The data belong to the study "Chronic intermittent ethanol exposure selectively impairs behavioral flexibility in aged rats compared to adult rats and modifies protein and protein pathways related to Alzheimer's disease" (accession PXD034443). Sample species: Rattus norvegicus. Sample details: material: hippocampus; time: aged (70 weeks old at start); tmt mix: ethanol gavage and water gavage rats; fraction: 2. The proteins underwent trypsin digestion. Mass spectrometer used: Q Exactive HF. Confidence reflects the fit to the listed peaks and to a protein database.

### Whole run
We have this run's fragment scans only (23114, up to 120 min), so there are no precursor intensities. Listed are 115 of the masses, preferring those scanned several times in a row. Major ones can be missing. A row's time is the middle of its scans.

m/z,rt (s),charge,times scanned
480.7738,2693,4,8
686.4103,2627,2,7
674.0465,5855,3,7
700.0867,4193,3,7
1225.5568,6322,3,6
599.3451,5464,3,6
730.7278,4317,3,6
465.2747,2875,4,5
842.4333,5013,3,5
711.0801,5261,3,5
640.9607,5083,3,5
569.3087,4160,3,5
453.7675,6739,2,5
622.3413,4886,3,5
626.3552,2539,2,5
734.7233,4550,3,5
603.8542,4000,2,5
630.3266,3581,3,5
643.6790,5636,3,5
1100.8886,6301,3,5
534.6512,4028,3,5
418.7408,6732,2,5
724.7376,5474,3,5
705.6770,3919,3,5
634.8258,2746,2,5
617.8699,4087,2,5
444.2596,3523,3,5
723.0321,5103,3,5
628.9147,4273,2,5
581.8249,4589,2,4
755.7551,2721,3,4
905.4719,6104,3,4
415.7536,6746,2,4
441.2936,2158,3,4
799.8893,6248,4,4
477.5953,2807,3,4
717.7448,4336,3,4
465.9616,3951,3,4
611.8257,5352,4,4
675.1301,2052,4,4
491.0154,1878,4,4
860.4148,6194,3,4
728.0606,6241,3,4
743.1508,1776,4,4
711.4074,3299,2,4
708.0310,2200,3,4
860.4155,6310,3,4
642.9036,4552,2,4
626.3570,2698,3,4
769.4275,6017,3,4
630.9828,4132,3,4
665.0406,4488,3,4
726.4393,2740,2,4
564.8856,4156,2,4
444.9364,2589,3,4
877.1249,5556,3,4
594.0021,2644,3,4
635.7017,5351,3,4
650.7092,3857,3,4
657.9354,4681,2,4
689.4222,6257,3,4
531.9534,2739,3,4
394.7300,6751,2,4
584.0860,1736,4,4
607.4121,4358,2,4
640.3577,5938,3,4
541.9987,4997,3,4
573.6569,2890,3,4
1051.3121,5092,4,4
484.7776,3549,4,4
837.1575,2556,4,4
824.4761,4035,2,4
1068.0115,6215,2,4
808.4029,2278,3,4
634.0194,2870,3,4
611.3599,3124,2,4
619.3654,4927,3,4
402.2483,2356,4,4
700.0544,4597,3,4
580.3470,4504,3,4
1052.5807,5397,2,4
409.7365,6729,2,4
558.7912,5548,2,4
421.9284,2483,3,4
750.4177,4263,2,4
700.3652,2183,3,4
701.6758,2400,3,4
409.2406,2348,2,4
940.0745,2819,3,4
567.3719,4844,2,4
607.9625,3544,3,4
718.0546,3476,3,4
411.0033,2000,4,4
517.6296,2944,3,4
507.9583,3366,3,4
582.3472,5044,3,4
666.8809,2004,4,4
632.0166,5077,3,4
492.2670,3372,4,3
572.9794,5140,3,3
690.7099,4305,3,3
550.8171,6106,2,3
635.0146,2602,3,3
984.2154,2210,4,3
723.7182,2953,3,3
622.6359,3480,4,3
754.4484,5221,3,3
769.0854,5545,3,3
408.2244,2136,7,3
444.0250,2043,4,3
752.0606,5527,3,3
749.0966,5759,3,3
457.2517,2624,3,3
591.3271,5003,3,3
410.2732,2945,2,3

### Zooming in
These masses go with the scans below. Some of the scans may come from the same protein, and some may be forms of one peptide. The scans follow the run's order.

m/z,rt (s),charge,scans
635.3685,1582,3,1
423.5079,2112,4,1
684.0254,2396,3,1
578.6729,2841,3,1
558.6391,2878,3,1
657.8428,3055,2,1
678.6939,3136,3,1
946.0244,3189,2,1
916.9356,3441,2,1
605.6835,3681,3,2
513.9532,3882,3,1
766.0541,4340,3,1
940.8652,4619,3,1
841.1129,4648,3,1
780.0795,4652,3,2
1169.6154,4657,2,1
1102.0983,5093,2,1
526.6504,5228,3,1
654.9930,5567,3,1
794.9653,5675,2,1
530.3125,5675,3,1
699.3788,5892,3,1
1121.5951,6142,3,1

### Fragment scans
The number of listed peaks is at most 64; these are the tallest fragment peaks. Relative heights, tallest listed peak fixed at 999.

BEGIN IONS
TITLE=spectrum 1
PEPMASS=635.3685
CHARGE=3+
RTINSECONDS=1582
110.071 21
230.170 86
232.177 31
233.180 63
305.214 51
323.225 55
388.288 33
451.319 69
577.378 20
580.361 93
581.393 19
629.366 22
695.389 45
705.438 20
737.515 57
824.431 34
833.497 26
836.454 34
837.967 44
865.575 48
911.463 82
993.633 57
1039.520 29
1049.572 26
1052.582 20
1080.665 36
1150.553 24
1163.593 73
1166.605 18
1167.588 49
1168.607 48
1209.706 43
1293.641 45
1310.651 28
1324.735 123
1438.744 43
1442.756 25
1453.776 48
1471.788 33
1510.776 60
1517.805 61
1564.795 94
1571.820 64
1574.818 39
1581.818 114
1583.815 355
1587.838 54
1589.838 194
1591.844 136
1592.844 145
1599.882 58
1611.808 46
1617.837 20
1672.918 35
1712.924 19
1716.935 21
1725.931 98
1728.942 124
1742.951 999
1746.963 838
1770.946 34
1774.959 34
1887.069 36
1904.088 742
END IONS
Match: [+304.2071]-K[+304.2071]QQSEDEK[+304.2071]
Confidence in the match: 90%
Protein: Ubiquitin carboxyl-terminal hydrolase 19 (Usp19, Q6J1Y9)
Fragment assignments: 451.319 y1+, 580.361 y2+, 695.389 y3+, 824.431 y4+, 911.463 y5+, 1039.520 y6+, 1167.588 y7+, 737.515 b1+, 865.575 b2+, 993.633 b3+, 1080.665 b4+, 1209.706 b5+, 1324.735 b6+, 1453.776 b7+, 1150.553 y7-NH3+, 629.366 precursor-H2O+++, 1904.088 precursor+, 305.214 whole tag

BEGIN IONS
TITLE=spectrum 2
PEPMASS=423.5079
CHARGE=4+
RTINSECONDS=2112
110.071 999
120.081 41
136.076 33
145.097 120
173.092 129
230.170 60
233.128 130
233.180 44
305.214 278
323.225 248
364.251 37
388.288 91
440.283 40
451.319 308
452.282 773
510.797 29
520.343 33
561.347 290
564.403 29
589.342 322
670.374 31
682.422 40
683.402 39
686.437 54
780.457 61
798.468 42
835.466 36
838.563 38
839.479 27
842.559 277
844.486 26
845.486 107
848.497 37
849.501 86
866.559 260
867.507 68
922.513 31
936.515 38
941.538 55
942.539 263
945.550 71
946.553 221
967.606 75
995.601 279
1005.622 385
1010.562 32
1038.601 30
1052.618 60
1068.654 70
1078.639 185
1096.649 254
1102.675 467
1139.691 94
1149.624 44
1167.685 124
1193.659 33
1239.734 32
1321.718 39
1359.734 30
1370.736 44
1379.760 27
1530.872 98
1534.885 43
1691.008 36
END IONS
Match: unidentified

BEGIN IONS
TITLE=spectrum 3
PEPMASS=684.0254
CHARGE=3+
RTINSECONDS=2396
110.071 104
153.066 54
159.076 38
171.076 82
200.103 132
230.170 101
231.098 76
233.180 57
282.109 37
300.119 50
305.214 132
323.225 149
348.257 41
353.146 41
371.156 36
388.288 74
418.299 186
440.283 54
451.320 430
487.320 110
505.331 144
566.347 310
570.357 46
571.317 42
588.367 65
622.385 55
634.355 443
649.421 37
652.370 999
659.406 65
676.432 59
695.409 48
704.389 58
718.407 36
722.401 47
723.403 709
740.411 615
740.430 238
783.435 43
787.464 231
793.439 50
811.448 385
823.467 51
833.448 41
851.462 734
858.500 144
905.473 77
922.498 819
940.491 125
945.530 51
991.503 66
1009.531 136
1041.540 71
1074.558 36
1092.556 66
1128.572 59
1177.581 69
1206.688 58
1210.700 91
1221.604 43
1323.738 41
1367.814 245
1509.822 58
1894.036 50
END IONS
Match: [+304.2071]-LSM[+15.9949]AQASTEASSDK[+304.2071]
Confidence in the match: 99%
Protein: Protein-arginine deiminase type-2 (Padi2, P20717)
Fragment assignments: 451.320 y1+, 566.347 y2+, 740.411 y4+, 811.448 y5+, 940.491 y6+, 1041.540 y7+, 1128.572 y8+, 418.299 b1+, 505.331 b2+, 652.370 b3+, 723.403 b4+, 851.462 b5+, 922.498 b6+, 1009.531 b7+, 722.401 y4-H2O+, 793.439 y5-H2O+, 487.320 b2-H2O+, 588.367 b3-CH4SO+, 634.355 b3-H2O+, 659.406 b4-CH4SO+, 787.464 b5-CH4SO+, 833.448 b5-H2O+, 858.500 b6-CH4SO+, 905.473 b6-NH3+, 945.530 b7-CH4SO+, 1221.604 b9-H2O+, 695.409 a4+, 823.467 a5+, 159.076 internal AS, 200.103 internal AQ, 231.098 internal TE, 305.214 whole tag

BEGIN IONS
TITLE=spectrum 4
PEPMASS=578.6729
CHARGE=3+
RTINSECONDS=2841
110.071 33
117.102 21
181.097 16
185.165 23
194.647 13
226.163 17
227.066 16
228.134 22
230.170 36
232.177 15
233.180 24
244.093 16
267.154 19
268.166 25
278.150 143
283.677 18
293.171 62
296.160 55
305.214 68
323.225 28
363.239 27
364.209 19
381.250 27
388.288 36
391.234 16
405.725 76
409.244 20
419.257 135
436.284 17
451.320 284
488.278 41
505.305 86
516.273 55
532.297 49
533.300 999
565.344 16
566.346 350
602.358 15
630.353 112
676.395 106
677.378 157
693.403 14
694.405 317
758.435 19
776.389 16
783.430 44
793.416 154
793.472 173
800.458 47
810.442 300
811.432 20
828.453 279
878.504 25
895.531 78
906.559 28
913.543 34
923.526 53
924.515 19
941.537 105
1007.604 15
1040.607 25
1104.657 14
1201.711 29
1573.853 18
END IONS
Match: [+304.2071]-NNPPTIVQDK[+304.2071]
Confidence in the match: 99%
Protein: Target of myb1 like 2 membrane trafficking protein (Tom1l2, A0A8I5ZP70)
Fragment assignments: 451.320 y1+, 226.163 y1++, 566.346 y2+, 283.677 y2++, 694.405 y3+, 793.472 y4+, 906.559 y5+, 1007.604 y6+, 1104.657 y7+, 1201.711 y8+, 419.257 b1+, 533.300 b2+, 630.353 b3+, 828.453 b5+, 941.537 b6+, 1040.607 b7+, 676.395 y3-H2O+, 677.378 y3-NH3+, 516.273 b2-NH3+, 810.442 b5-H2O+, 811.432 b5-NH3+, 923.526 b6-H2O+, 924.515 b6-NH3+, 505.305 a2+, 602.358 a3+, 800.458 a5+, 913.543 a6+, 228.134 internal VQ, 244.093 internal QD, 278.150 internal PPT-H2O, 296.160 internal PPT, 409.244 internal PPTI, 305.214 whole tag

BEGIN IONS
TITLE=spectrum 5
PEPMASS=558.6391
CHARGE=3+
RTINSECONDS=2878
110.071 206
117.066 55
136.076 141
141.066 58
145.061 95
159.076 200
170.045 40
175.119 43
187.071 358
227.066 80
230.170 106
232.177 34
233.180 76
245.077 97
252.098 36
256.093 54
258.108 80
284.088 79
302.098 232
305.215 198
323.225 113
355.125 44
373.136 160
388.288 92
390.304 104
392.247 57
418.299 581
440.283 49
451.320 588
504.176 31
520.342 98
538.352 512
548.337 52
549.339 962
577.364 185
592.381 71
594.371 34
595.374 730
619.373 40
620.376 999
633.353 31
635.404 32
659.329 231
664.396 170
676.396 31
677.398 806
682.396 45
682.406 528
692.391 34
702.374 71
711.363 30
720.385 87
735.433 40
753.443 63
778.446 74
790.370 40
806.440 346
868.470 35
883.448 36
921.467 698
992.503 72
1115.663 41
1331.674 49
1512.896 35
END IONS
Match: [+304.2071]-LMAGEDASGSK[+304.2071]
Confidence in the match: 99%
Protein: Zinc finger FYVE domain-containing protein 21 (Zfyve21, D3ZVP7)
Fragment assignments: 451.320 y1+, 538.352 y2+, 595.374 y3+, 682.406 y4+, 753.443 y5+, 868.470 y6+, 418.299 b1+, 549.339 b2+, 620.376 b3+, 677.398 b4+, 806.440 b5+, 921.467 b6+, 992.503 b7+, 520.342 y2-H2O+, 577.364 y3-H2O+, 664.396 y4-H2O+, 735.433 y5-H2O+, 390.304 a1+, 592.381 a3+, 778.446 a5+, 117.066 internal SG-CO, 141.066 internal AS-H2O, 145.061 internal SG, 159.076 internal AS, 187.071 internal GE, 227.066 internal ED-H2O, 245.077 internal ED, 258.108 internal AGE, 284.088 internal GED-H2O, 302.098 internal GED, 373.136 internal AGED, 305.215 whole tag

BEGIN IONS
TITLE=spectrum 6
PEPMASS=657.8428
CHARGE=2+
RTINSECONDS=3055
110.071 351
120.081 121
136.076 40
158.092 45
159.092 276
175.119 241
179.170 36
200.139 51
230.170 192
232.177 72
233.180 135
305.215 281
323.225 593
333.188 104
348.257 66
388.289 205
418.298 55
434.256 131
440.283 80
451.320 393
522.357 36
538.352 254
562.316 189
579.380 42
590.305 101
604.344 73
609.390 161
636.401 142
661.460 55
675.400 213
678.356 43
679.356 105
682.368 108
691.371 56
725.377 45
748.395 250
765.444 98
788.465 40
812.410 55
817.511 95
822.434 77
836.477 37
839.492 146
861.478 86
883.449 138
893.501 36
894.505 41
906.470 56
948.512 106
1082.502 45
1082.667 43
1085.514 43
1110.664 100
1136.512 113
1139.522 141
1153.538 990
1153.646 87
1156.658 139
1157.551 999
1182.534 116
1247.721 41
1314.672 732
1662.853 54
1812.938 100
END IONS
Match: [+304.2071]-GFSESAWAR
Confidence in the match: 90%
Protein: Microtubule crosslinking factor 1 (Mtcl1, A0A8I6AVZ7)
Fragment assignments: 175.119 y1+, 590.305 y5+, 725.377 b4+, 812.410 b5+, 883.449 b6+, 158.092 y1-NH3+, 1314.672 precursor+, 120.081 immonium F, 159.092 immonium W, 305.215 whole tag

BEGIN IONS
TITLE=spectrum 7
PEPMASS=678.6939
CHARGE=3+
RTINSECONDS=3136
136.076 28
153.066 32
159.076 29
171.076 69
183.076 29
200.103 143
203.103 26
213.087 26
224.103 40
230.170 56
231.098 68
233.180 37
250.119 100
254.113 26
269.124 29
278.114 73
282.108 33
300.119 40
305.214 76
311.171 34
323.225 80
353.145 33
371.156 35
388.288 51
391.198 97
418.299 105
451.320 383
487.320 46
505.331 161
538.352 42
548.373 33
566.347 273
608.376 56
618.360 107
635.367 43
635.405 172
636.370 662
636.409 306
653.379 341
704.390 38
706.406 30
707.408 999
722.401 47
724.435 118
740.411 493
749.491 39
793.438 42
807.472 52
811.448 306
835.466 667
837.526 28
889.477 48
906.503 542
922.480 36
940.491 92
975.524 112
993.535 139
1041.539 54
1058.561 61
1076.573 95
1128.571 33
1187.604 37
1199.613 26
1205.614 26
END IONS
Against scan 3, the neutral mass is about 15.99 Da lighter. Shared peaks include scan 3's b2+, y1+, y2+, y4+, y5+, y6+, y7+ and y8+. Shifted by that mass: that scan's b3+ to 636.370, b4+ to 707.408, b5+ to 835.466, b6+ to 906.503, b7+ to 993.535.
Match: [+304.2071]-LSMAQASTEASSDK[+304.2071]
Confidence in the match: 99%
Protein: Protein-arginine deiminase type-2 (Padi2, P20717)
Fragment assignments: 451.320 y1+, 566.347 y2+, 653.379 y3+, 740.411 y4+, 811.448 y5+, 940.491 y6+, 1041.539 y7+, 1128.571 y8+, 1199.613 y9+, 418.299 b1+, 505.331 b2+, 636.370 b3+, 707.408 b4+, 835.466 b5+, 906.503 b6+, 993.535 b7+, 635.367 y3-H2O+, 722.401 y4-H2O+, 793.438 y5-H2O+, 922.480 y6-H2O+, 487.320 b2-H2O+, 618.360 b3-H2O+, 889.477 b6-NH3+, 975.524 b7-H2O+, 1076.573 b8-H2O+, 1205.614 b9-H2O+, 608.376 a3+, 807.472 a5+, 159.076 internal AS, 200.103 internal AQ, 203.103 internal TE-CO, 213.087 internal TE-H2O, 231.098 internal TE, 305.214 whole tag

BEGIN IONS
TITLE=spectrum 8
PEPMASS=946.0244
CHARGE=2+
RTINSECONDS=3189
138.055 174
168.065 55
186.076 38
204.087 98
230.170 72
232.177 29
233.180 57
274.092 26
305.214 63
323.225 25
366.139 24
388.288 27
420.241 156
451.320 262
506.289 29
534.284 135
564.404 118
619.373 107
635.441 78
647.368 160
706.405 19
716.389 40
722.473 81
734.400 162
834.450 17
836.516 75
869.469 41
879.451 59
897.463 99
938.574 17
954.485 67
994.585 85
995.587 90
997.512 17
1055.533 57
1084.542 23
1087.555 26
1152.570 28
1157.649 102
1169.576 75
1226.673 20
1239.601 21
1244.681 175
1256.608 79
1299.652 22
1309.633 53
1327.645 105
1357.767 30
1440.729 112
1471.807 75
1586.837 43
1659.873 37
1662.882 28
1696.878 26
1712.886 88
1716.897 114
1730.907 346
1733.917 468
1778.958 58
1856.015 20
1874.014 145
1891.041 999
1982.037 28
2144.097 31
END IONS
Match: [+304.2071]-DNISYGTNSALK[+304.2071]
Confidence in the match: 99%
Protein: Protein FAM81A (Fam81a, D4A7T8)
Fragment assignments: 451.320 y1+, 564.404 y2+, 635.441 y3+, 722.473 y4+, 836.516 y5+, 994.585 y7+, 1157.649 y8+, 1244.681 y9+, 1357.767 y10+, 1471.807 y11+, 420.241 b1+, 534.284 b2+, 647.368 b3+, 734.400 b4+, 897.463 b5+, 954.485 b6+, 1055.533 b7+, 1169.576 b8+, 1256.608 b9+, 1327.645 b10+, 1440.729 b11+, 1226.673 y9-H2O+, 716.389 b4-H2O+, 879.451 b5-H2O+, 1309.633 b10-H2O+, 506.289 a2+, 619.373 a3+, 706.405 a4+, 869.469 a5+, 1299.652 a10+, 1891.041 precursor+, 305.214 whole tag, 995.587 y7+ isotope

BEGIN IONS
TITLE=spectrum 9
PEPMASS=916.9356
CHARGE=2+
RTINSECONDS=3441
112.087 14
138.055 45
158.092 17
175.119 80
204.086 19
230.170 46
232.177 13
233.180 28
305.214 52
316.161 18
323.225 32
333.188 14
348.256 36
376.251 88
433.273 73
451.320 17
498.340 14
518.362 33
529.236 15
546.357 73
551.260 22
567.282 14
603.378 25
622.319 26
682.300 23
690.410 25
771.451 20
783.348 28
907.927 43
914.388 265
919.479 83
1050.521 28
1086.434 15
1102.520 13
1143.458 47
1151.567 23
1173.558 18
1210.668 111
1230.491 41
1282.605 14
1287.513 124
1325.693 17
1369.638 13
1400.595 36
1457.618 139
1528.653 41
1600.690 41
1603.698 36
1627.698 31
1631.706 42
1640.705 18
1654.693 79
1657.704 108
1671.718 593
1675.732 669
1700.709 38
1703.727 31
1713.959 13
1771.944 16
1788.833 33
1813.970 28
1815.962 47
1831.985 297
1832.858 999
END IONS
Match: [+304.2071]-AGLGSGGDMTMSMTGR
Confidence in the match: 99%
Protein: Coiled-coil domain containing 9 (Ccdc9, M0RA86)
Fragment assignments: 175.119 y1+, 333.188 y3+, 551.260 y5+, 682.300 y6+, 783.348 y7+, 914.388 y8+, 1086.434 y10+, 1143.458 y11+, 1230.491 y12+, 1287.513 y13+, 1400.595 y14+, 1457.618 y15+, 376.251 b1+, 433.273 b2+, 546.357 b3+, 603.378 b4+, 690.410 b5+, 919.479 b8+, 1050.521 b9+, 1151.567 b10+, 1282.605 b11+, 1369.638 b12+, 158.092 y1-NH3+, 316.161 y3-NH3+, 348.256 a1+, 518.362 a3+, 907.927 precursor-H2O++, 1832.858 precursor+, 112.087 immonium R-NH3, 305.214 whole tag

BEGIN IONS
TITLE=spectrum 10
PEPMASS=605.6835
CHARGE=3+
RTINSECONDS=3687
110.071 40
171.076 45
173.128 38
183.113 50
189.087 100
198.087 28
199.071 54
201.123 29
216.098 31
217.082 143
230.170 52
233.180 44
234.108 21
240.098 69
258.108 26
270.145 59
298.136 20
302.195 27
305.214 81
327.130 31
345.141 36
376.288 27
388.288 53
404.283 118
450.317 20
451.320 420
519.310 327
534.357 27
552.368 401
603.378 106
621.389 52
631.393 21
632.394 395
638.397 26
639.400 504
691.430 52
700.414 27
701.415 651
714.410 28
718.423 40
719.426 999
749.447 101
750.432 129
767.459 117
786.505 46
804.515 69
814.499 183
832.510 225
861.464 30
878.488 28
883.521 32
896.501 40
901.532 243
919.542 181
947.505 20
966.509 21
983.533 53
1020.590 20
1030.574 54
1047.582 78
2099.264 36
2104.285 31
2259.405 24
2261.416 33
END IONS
Match: [+304.2071]-VDLSISEQSTK[+304.2071]
Confidence in the match: 99%
Protein: Protein FAM81A (Fam81a, D4A7T8)
Fragment assignments: 451.320 y1+, 552.368 y2+, 639.400 y3+, 767.459 y4+, 896.501 y5+, 983.533 y6+, 404.283 b1+, 519.310 b2+, 632.394 b3+, 719.426 b4+, 832.510 b5+, 919.542 b6+, 534.357 y2-H2O+, 621.389 y3-H2O+, 749.447 y4-H2O+, 750.432 y4-NH3+, 878.488 y5-H2O+, 966.509 y6-NH3+, 701.415 b4-H2O+, 814.499 b5-H2O+, 901.532 b6-H2O+, 1030.574 b7-H2O+, 376.288 a1+, 691.430 a4+, 804.515 a5+, 171.076 internal ST-H2O, 173.128 internal LS-CO, 183.113 internal LS-H2O, 189.087 internal ST, 198.087 internal QS-H2O, 199.071 internal SE-H2O, 201.123 internal LS, 216.098 internal QS, 217.082 internal SE, 240.098 internal EQ-H2O, 258.108 internal EQ, 327.130 internal SEQ-H2O, 345.141 internal SEQ, 305.214 whole tag

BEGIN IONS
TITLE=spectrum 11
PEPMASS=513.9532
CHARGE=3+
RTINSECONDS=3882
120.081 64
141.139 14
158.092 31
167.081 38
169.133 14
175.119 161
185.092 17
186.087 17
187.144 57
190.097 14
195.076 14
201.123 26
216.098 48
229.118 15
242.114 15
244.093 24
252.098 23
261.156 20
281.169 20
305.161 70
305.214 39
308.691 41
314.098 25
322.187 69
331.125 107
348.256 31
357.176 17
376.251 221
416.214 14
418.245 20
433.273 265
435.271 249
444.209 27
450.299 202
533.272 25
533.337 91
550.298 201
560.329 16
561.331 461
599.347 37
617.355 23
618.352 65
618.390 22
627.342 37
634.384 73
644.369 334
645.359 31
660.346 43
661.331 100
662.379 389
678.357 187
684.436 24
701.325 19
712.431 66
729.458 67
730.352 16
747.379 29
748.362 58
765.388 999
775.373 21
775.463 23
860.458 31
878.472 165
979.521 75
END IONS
Match: [+304.2071]-AGQTLSQDLFR
Confidence in the match: 99%
Protein: 3-hydroxyisobutyryl-CoA hydrolase, mitochondrial (Hibch, Q5XIE6)
Fragment assignments: 175.119 y1+, 322.187 y2+, 435.271 y3+, 550.298 y4+, 678.357 y5+, 765.388 y6+, 878.472 y7+, 979.521 y8+, 376.251 b1+, 433.273 b2+, 561.331 b3+, 662.379 b4+, 775.463 b5+, 158.092 y1-NH3+, 305.161 y2-NH3+, 418.245 y3-NH3+, 533.272 y4-NH3+, 660.346 y5-H2O+, 661.331 y5-NH3+, 747.379 y6-H2O+, 748.362 y6-NH3+, 860.458 y7-H2O+, 644.369 b4-H2O+, 645.359 b4-NH3+, 348.256 a1+, 533.337 a3+, 634.384 a4+, 186.087 internal GQ, 201.123 internal LS, 216.098 internal SQ, 229.118 internal DL, 244.093 internal QD, 331.125 internal SQD, 357.176 internal QDL, 444.209 internal LSQD, 120.081 immonium F, 305.214 whole tag

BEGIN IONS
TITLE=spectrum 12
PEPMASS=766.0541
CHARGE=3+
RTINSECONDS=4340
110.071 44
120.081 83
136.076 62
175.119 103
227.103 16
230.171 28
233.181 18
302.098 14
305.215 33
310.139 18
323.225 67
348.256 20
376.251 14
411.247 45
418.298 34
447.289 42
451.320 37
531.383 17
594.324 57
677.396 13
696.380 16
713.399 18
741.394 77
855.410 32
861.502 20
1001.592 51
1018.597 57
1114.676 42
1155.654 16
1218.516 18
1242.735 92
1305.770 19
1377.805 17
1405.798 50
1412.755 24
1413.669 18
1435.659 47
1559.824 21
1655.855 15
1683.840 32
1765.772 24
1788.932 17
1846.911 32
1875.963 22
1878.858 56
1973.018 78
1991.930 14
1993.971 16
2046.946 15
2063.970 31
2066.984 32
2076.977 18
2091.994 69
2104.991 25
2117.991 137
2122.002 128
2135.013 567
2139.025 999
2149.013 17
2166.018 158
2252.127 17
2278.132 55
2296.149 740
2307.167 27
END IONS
Match: [+304.2071]-ILSNESLTQENQYFQR + a sodium ion in place of a proton (+21.982 Da) (site open)
Confidence in the match: 40%
Protein: Protein-arginine deiminase type-2 (Padi2, P20717), if the peptide is right
Fragment assignments: 175.119 y1+, 855.410 y6+, 1413.669 y11+, 1765.772 y14+, 1878.858 y15+, 418.298 b1+, 531.383 b2+, 1683.840 b12+, 1846.911 b13+, 1993.971 b14+, 1655.855 a12+, 2296.149 precursor+, 120.081 immonium F, 136.076 immonium Y, 305.215 whole tag

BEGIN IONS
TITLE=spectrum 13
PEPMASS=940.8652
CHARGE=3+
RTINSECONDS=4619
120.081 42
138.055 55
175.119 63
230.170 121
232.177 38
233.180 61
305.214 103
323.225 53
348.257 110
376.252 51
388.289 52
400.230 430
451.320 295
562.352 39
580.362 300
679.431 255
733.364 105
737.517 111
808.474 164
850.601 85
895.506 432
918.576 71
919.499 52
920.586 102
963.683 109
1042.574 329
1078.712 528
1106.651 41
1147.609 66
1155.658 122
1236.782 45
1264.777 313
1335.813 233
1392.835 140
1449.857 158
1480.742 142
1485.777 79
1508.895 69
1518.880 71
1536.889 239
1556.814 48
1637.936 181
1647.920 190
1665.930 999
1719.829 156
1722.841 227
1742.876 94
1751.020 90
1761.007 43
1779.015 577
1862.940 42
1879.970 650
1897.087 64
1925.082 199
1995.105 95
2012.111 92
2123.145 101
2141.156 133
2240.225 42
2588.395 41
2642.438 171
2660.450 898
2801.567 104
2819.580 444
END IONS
Match: [+304.2071]-K[+304.2071]LLDGEAGGSELFSEVEK[+304.2071]
Confidence in the match: 99%
Protein: RCG51505, isoform CRA_a (Palm3, A6IYB5)
Fragment assignments: 451.320 y1+, 580.362 y2+, 679.431 y3+, 808.474 y4+, 895.506 y5+, 1042.574 y6+, 1155.658 y7+, 1485.777 y11+, 1556.814 y12+, 1742.876 y14+, 737.517 b1+, 850.601 b2+, 963.683 b3+, 1078.712 b4+, 1264.777 b6+, 1335.813 b7+, 1392.835 b8+, 1449.857 b9+, 1536.889 b10+, 1665.930 b11+, 1779.015 b12+, 562.352 y2-H2O+, 1518.880 b10-H2O+, 1647.920 b11-H2O+, 1761.007 b12-H2O+, 1995.105 b14-H2O+, 1236.782 a6+, 1508.895 a10+, 1637.936 a11+, 1751.020 a12+, 120.081 immonium F, 305.214 whole tag

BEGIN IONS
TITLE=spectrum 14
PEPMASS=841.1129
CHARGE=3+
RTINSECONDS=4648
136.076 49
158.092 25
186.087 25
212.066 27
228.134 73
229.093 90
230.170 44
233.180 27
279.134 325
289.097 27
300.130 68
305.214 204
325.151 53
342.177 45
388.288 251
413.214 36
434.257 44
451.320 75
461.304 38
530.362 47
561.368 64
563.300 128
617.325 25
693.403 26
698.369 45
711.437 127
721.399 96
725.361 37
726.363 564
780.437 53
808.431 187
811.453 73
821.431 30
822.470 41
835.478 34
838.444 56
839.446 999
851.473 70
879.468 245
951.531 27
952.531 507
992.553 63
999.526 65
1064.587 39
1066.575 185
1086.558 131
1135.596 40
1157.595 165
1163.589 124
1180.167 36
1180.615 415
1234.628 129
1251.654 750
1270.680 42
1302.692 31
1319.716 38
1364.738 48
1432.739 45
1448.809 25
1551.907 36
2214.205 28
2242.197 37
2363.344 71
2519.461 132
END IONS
Match: [+304.2071]-EEYILNNAIASC[+57.0215]QK[+304.2071]PY
Confidence in the match: 99%
Protein: 3-hydroxyisobutyryl-CoA hydrolase, mitochondrial (Hibch, Q5XIE6)
Fragment assignments: 279.134 y2+, 711.437 y3+, 999.526 y5+, 1086.558 y6+, 1157.595 y7+, 1270.680 y8+, 434.257 b1+, 563.300 b2+, 726.363 b3+, 839.446 b4+, 952.531 b5+, 1066.575 b6+, 1180.615 b7+, 1251.654 b8+, 1364.738 b9+, 822.470 y4-NH3+, 821.431 b4-H2O+, 1163.589 b7-NH3+, 1234.628 b8-NH3+, 698.369 a3+, 811.453 a4+, 158.092 internal NA-CO, 186.087 internal NA, 228.134 internal LN, 229.093 internal NN, 289.097 internal C[+57.0215]Q, 300.130 internal NNA, 342.177 internal LNN, 413.214 internal LNNA, 530.362 internal K[+304.2071]P, 561.368 internal QK[+304.2071], 721.399 internal C[+57.0215]QK[+304.2071], 808.431 internal SC[+57.0215]QK[+304.2071], 136.076 immonium Y, 305.214 whole tag

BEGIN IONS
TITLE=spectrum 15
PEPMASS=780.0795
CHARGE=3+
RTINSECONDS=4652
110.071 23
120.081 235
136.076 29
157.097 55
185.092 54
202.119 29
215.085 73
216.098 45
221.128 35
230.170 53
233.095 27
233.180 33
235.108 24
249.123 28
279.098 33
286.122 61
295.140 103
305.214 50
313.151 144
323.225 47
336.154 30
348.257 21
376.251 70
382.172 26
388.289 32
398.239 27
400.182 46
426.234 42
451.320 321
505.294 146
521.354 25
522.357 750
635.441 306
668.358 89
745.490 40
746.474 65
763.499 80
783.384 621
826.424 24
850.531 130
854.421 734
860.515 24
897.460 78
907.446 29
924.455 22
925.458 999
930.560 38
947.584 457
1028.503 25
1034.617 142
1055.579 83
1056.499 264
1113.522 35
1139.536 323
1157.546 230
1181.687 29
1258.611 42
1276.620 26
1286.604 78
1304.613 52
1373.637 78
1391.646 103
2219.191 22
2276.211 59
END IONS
Match: [+304.2071]-AEYDAAMTFSPSQIAK[+304.2071]
Confidence in the match: 99%
Protein: Arylsulfatase A (Arsa, F7FF93)
Fragment assignments: 451.320 y1+, 522.357 y2+, 635.441 y3+, 763.499 y4+, 850.531 y5+, 947.584 y6+, 1034.617 y7+, 1181.687 y8+, 376.251 b1+, 505.294 b2+, 668.358 b3+, 783.384 b4+, 854.421 b5+, 925.458 b6+, 1056.499 b7+, 1157.546 b8+, 1304.613 b9+, 1391.646 b10+, 745.490 y4-H2O+, 746.474 y4-NH3+, 930.560 y6-NH3+, 907.446 b6-H2O+, 1139.536 b8-H2O+, 1286.604 b9-H2O+, 1373.637 b10-H2O+, 348.257 a1+, 826.424 a5+, 897.460 a6+, 1028.503 a7+, 1276.620 a9+, 157.097 internal SP-CO, 185.092 internal SP, 215.085 internal MT-H2O, 216.098 internal SQ, 221.128 internal TF-CO, 233.095 internal MT, 235.108 internal FS, 249.123 internal TF, 279.098 internal YD, 295.140 internal PSQ-H2O, 313.151 internal PSQ, 336.154 internal TFS, 400.182 internal SPSQ, 426.234 internal PSQI, 120.081 immonium F, 136.076 immonium Y, 305.214 whole tag

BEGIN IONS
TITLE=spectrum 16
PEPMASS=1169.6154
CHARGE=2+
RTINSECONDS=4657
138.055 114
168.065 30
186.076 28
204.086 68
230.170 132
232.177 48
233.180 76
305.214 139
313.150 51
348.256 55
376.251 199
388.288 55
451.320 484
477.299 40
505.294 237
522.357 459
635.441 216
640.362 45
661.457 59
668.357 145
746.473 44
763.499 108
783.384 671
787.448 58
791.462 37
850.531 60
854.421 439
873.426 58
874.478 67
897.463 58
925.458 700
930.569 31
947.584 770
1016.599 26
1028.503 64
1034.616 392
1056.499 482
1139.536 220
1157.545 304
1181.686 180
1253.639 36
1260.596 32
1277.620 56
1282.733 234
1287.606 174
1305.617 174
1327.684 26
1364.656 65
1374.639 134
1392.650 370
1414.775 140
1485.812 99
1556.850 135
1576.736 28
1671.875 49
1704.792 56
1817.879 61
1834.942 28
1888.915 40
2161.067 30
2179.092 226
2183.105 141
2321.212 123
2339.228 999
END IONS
The same neutral mass as scan 15, in a different charge state and at about the same time. Recurring here: that scan's y1+, y2+, y3+, y4+, y5+, y6+, y7+ and y8+.
Match: [+304.2071]-AEYDAAMTFSPSQIAK[+304.2071]
Confidence in the match: 99%
Protein: Arylsulfatase A (Arsa, F7FF93)
Fragment assignments: 451.320 y1+, 522.357 y2+, 635.441 y3+, 763.499 y4+, 850.531 y5+, 947.584 y6+, 1034.616 y7+, 1181.686 y8+, 1282.733 y9+, 376.251 b1+, 505.294 b2+, 668.357 b3+, 783.384 b4+, 854.421 b5+, 925.458 b6+, 1056.499 b7+, 1157.545 b8+, 746.473 y4-NH3+, 1016.599 y7-H2O+, 1139.536 b8-H2O+, 348.256 a1+, 477.299 a2+, 640.362 a3+, 897.463 a6+, 1028.503 a7+, 313.150 internal PSQ, 305.214 whole tag

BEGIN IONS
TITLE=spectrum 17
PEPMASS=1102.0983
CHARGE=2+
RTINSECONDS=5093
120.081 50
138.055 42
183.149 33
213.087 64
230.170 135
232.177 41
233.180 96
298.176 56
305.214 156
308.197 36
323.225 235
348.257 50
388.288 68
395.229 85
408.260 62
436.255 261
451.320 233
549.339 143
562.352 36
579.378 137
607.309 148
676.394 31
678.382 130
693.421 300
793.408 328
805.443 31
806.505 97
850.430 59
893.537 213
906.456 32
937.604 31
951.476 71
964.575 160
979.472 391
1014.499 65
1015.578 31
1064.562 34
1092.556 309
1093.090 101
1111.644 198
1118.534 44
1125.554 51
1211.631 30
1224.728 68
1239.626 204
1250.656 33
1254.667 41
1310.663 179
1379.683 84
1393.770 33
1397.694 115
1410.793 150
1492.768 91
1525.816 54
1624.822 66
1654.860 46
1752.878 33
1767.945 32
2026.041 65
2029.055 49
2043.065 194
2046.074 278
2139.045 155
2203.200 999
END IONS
Match: [+304.2071]-MIEDGEIFASINQK[+304.2071]
Confidence in the match: 99%
Protein: COP9 signalosome complex subunit 3 (Cops3, Q68FW9)
Fragment assignments: 451.320 y1+, 579.378 y2+, 693.421 y3+, 806.505 y4+, 893.537 y5+, 964.575 y6+, 1111.644 y7+, 1224.728 y8+, 1410.793 y10+, 1525.816 y11+, 1654.860 y12+, 1767.945 y13+, 436.255 b1+, 549.339 b2+, 678.382 b3+, 793.408 b4+, 850.430 b5+, 979.472 b6+, 1092.556 b7+, 1239.626 b8+, 1310.663 b9+, 1397.694 b10+, 1624.822 b12+, 1752.878 b13+, 562.352 y2-NH3+, 676.394 y3-NH3+, 1393.770 y10-NH3+, 1379.683 b10-H2O+, 1492.768 b11-H2O+, 408.260 a1+, 951.476 a6+, 1064.562 a7+, 1211.631 a8+, 1093.090 precursor-H2O++, 2203.200 precursor+, 120.081 immonium F, 305.214 whole tag

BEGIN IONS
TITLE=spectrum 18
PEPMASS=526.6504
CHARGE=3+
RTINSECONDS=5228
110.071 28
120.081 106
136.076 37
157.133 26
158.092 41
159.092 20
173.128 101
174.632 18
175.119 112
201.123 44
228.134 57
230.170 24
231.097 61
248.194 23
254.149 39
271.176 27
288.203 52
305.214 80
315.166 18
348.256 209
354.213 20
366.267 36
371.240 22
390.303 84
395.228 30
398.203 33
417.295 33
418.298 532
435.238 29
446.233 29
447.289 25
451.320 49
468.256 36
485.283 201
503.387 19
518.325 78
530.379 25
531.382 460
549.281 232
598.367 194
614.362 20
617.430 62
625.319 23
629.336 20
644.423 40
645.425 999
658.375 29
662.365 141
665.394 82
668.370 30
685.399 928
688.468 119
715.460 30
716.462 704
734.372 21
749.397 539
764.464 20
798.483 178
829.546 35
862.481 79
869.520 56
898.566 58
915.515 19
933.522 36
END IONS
Match: [+304.2071]-LLNALSLNM[+15.9949]IR
Confidence in the match: 99%
Protein: 3-hydroxyisobutyryl-CoA hydrolase, mitochondrial (Hibch, Q5XIE6)
Fragment assignments: 175.119 y1+, 288.203 y2+, 435.238 y3+, 549.281 y4+, 662.365 y5+, 749.397 y6+, 862.481 y7+, 933.522 y8+, 418.298 b1+, 531.382 b2+, 645.425 b3+, 716.462 b4+, 829.546 b5+, 158.092 y1-NH3+, 271.176 y2-NH3+, 371.240 y3-CH4SO+, 485.283 y4-CH4SO+, 598.367 y5-CH4SO+, 685.399 y6-CH4SO+, 798.483 y7-CH4SO+, 869.520 y8-CH4SO+, 915.515 y8-H2O+, 898.566 b6-H2O+, 390.303 a1+, 503.387 a2+, 617.430 a3+, 688.468 a4+, 173.128 internal LS-CO, 201.123 internal LS, 228.134 internal LN, 315.166 internal SLN, 305.214 whole tag

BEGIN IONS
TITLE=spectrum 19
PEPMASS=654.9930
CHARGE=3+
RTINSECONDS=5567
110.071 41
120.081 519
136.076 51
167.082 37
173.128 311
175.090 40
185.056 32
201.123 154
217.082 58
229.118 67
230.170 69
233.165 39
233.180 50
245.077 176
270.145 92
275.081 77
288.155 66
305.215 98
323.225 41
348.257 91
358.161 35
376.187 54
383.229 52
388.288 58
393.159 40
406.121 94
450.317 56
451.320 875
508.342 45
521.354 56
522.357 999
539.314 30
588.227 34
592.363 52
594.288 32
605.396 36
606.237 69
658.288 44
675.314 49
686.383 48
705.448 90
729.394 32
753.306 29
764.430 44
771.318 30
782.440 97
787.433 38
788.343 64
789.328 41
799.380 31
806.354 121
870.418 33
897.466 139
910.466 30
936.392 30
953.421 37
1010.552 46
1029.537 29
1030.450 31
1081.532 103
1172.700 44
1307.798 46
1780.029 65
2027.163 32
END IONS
Match: SLSLC[+57.0215]NMFLDEMAK[+304.2071]
Confidence in the match: 99%
Protein: Nck-associated protein 1 (Nckap1, P55161)
Fragment assignments: 451.320 y1+, 522.357 y2+, 782.440 y4+, 897.466 y5+, 1010.552 y6+, 201.123 b2+, 288.155 b3+, 675.314 b6+, 806.354 b7+, 953.421 b8+, 764.430 y4-H2O+, 270.145 b3-H2O+, 383.229 b4-H2O+, 658.288 b6-NH3+, 788.343 b7-H2O+, 789.328 b7-NH3+, 936.392 b8-NH3+, 173.128 a2+, 217.082 internal DE-CO, 229.118 internal LD, 245.077 internal DE, 275.081 internal C[+57.0215]N, 358.161 internal LDE, 376.187 internal FLD, 393.159 internal NMF, 406.121 internal C[+57.0215]NM, 120.081 immonium F, 305.215 whole tag

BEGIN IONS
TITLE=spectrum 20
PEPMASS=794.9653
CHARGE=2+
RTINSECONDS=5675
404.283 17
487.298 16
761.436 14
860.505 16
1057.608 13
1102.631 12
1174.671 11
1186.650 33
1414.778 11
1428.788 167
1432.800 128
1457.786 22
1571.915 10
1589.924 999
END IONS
Match: [+304.2071]-VEEVVLEAIGAR
Confidence in the match: 90%
Protein: RCG51505, isoform CRA_a (Palm3, A6IYB5)
Fragment assignments: 487.298 y5+, 404.283 b1+, 761.436 b4+, 860.505 b5+, 1102.631 b7+

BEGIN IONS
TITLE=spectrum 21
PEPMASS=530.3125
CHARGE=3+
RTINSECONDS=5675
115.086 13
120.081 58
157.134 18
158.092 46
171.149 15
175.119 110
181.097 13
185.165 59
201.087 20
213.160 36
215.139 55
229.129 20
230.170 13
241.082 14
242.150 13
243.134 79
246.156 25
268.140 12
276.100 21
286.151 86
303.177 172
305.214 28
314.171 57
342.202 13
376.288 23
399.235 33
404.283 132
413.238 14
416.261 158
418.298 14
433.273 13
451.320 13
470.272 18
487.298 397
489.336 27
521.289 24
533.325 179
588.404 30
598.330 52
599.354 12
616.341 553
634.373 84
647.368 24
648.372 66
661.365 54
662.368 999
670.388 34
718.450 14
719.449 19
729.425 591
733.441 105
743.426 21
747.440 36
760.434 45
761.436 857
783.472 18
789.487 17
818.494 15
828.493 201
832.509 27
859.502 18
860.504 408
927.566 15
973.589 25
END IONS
The same neutral mass as scan 20, at another charge and at about the same time. Recurring here: that scan's b1+, b4+, b5+ and y5+.
Match: [+304.2071]-VEEVVLEAIGAR
Confidence in the match: 99%
Protein: RCG51505, isoform CRA_a (Palm3, A6IYB5)
Fragment assignments: 175.119 y1+, 246.156 y2+, 303.177 y3+, 416.261 y4+, 487.298 y5+, 616.341 y6+, 729.425 y7+, 828.493 y8+, 927.566 y9+, 404.283 b1+, 533.325 b2+, 662.368 b3+, 761.436 b4+, 860.504 b5+, 973.589 b6+, 158.092 y1-NH3+, 229.129 y2-NH3+, 286.151 y3-NH3+, 399.235 y4-NH3+, 470.272 y5-NH3+, 598.330 y6-H2O+, 743.426 b4-H2O+, 376.288 a1+, 634.373 a3+, 733.441 a4+, 832.509 a5+, 185.165 internal VL-CO, 201.087 internal EA, 213.160 internal VL, 215.139 internal LE-CO, 242.150 internal AIG, 243.134 internal LE, 314.171 internal LEA, 342.202 internal VLE, 413.238 internal VLEA, 305.214 whole tag

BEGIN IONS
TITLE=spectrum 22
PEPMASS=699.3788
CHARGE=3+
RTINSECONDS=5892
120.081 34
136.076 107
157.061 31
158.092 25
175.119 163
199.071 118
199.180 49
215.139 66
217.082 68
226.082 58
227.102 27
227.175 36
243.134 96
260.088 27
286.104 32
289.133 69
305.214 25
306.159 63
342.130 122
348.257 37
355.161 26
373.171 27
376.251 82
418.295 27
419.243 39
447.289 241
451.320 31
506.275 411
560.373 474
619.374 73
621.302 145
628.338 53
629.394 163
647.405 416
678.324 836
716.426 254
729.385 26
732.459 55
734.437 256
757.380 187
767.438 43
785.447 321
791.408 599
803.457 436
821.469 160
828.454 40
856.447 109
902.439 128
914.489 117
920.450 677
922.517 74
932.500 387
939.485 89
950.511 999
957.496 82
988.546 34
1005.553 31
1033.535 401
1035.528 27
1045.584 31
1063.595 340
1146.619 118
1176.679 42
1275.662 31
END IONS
Match: [+304.2071]-AALSSSELLELGDSLMR
Confidence in the match: 99%
Protein: Ankyrin repeat and IBR domain-containing protein 1 (Ankib1, D4A731)
Fragment assignments: 175.119 y1+, 306.159 y2+, 419.243 y3+, 506.275 y4+, 621.302 y5+, 678.324 y6+, 791.408 y7+, 920.450 y8+, 1033.535 y9+, 1146.619 y10+, 1275.662 y11+, 376.251 b1+, 447.289 b2+, 560.373 b3+, 647.405 b4+, 734.437 b5+, 821.469 b6+, 950.511 b7+, 1063.595 b8+, 1176.679 b9+, 158.092 y1-NH3+, 289.133 y2-NH3+, 902.439 y8-H2O+, 629.394 b4-H2O+, 716.426 b5-H2O+, 803.457 b6-H2O+, 932.500 b7-H2O+, 1045.584 b8-H2O+, 348.257 a1+, 922.517 a7+, 199.071 internal SE-H2O, 199.180 internal LL-CO, 215.139 internal EL-CO, 217.082 internal SE, 227.175 internal LL, 243.134 internal EL, 260.088 internal GDS, 373.171 internal LGDS, 305.214 whole tag

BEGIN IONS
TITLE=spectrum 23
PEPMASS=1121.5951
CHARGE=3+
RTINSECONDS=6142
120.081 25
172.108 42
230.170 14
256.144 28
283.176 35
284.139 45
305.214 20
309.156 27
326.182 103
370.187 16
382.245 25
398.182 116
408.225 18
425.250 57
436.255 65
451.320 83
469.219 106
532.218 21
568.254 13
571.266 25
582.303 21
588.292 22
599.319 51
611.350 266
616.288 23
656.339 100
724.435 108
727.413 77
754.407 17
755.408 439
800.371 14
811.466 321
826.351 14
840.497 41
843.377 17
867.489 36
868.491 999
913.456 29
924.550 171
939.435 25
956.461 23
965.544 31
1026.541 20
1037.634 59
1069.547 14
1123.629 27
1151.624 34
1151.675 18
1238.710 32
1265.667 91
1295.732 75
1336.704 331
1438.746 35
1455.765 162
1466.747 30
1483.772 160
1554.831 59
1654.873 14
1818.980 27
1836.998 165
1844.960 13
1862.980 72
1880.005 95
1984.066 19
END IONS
Match: no reliable match

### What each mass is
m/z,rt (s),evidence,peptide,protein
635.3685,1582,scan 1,[+304.2071]-K[+304.2071]QQSEDEK[+304.2071],Usp19
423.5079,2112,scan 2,unassigned,-
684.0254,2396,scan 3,[+304.2071]-LSM[+15.9949]AQASTEASSDK[+304.2071],Padi2
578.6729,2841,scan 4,[+304.2071]-NNPPTIVQDK[+304.2071],Tom1l2
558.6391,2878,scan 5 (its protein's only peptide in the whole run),[+304.2071]-LMAGEDASGSK[+304.2071],Zfyve21 (rests on one peptide)
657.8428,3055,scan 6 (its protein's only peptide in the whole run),[+304.2071]-GFSESAWAR,Mtcl1 (rests on one peptide)
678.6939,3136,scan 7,[+304.2071]-LSMAQASTEASSDK[+304.2071],Padi2
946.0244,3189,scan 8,[+304.2071]-DNISYGTNSALK[+304.2071],Fam81a
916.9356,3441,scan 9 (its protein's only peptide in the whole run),[+304.2071]-AGLGSGGDMTMSMTGR,Ccdc9 (rests on one peptide)
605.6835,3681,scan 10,[+304.2071]-VDLSISEQSTK[+304.2071],Fam81a
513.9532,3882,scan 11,[+304.2071]-AGQTLSQDLFR,Hibch
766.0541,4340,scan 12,[+304.2071]-ILSNESLTQENQYFQR with a sodium ion in place of a proton (+21.982 Da); the site is not settled (only a guess),"Padi2, if the peptide is right"
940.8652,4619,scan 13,[+304.2071]-K[+304.2071]LLDGEAGGSELFSEVEK[+304.2071],Palm3
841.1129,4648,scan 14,[+304.2071]-EEYILNNAIASC[+57.0215]QK[+304.2071]PY,Hibch
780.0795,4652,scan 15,[+304.2071]-AEYDAAMTFSPSQIAK[+304.2071],Arsa
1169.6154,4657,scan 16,[+304.2071]-AEYDAAMTFSPSQIAK[+304.2071],Arsa
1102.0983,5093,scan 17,[+304.2071]-MIEDGEIFASINQK[+304.2071],Cops3
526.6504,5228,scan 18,[+304.2071]-LLNALSLNM[+15.9949]IR,Hibch
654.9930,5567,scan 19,SLSLC[+57.0215]NMFLDEMAK[+304.2071],Nckap1
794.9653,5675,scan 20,[+304.2071]-VEEVVLEAIGAR,Palm3
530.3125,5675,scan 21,[+304.2071]-VEEVVLEAIGAR,Palm3
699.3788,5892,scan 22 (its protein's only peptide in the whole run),[+304.2071]-AALSSSELLELGDSLMR,Ankib1 (rests on one peptide)
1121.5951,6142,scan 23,unassigned,-

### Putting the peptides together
- Scans 8 and 10: 2 peptides of Protein FAM81A (Fam81a, D4A7T8). These scans cover residues 105-116 and 186-196 of its 364 residues.
- Scans 11, 14 and 18: 3 peptides of 3-hydroxyisobutyryl-CoA hydrolase, mitochondrial (Hibch, Q5XIE6). These scans cover residues 55-65 and 108-134 of its 385 residues.
- Scans 13, 20 and 21: 2 peptides of RCG51505, isoform CRA_a (Palm3, A6IYB5). These scans cover residues 254-265 and 574-591 of its 733 residues.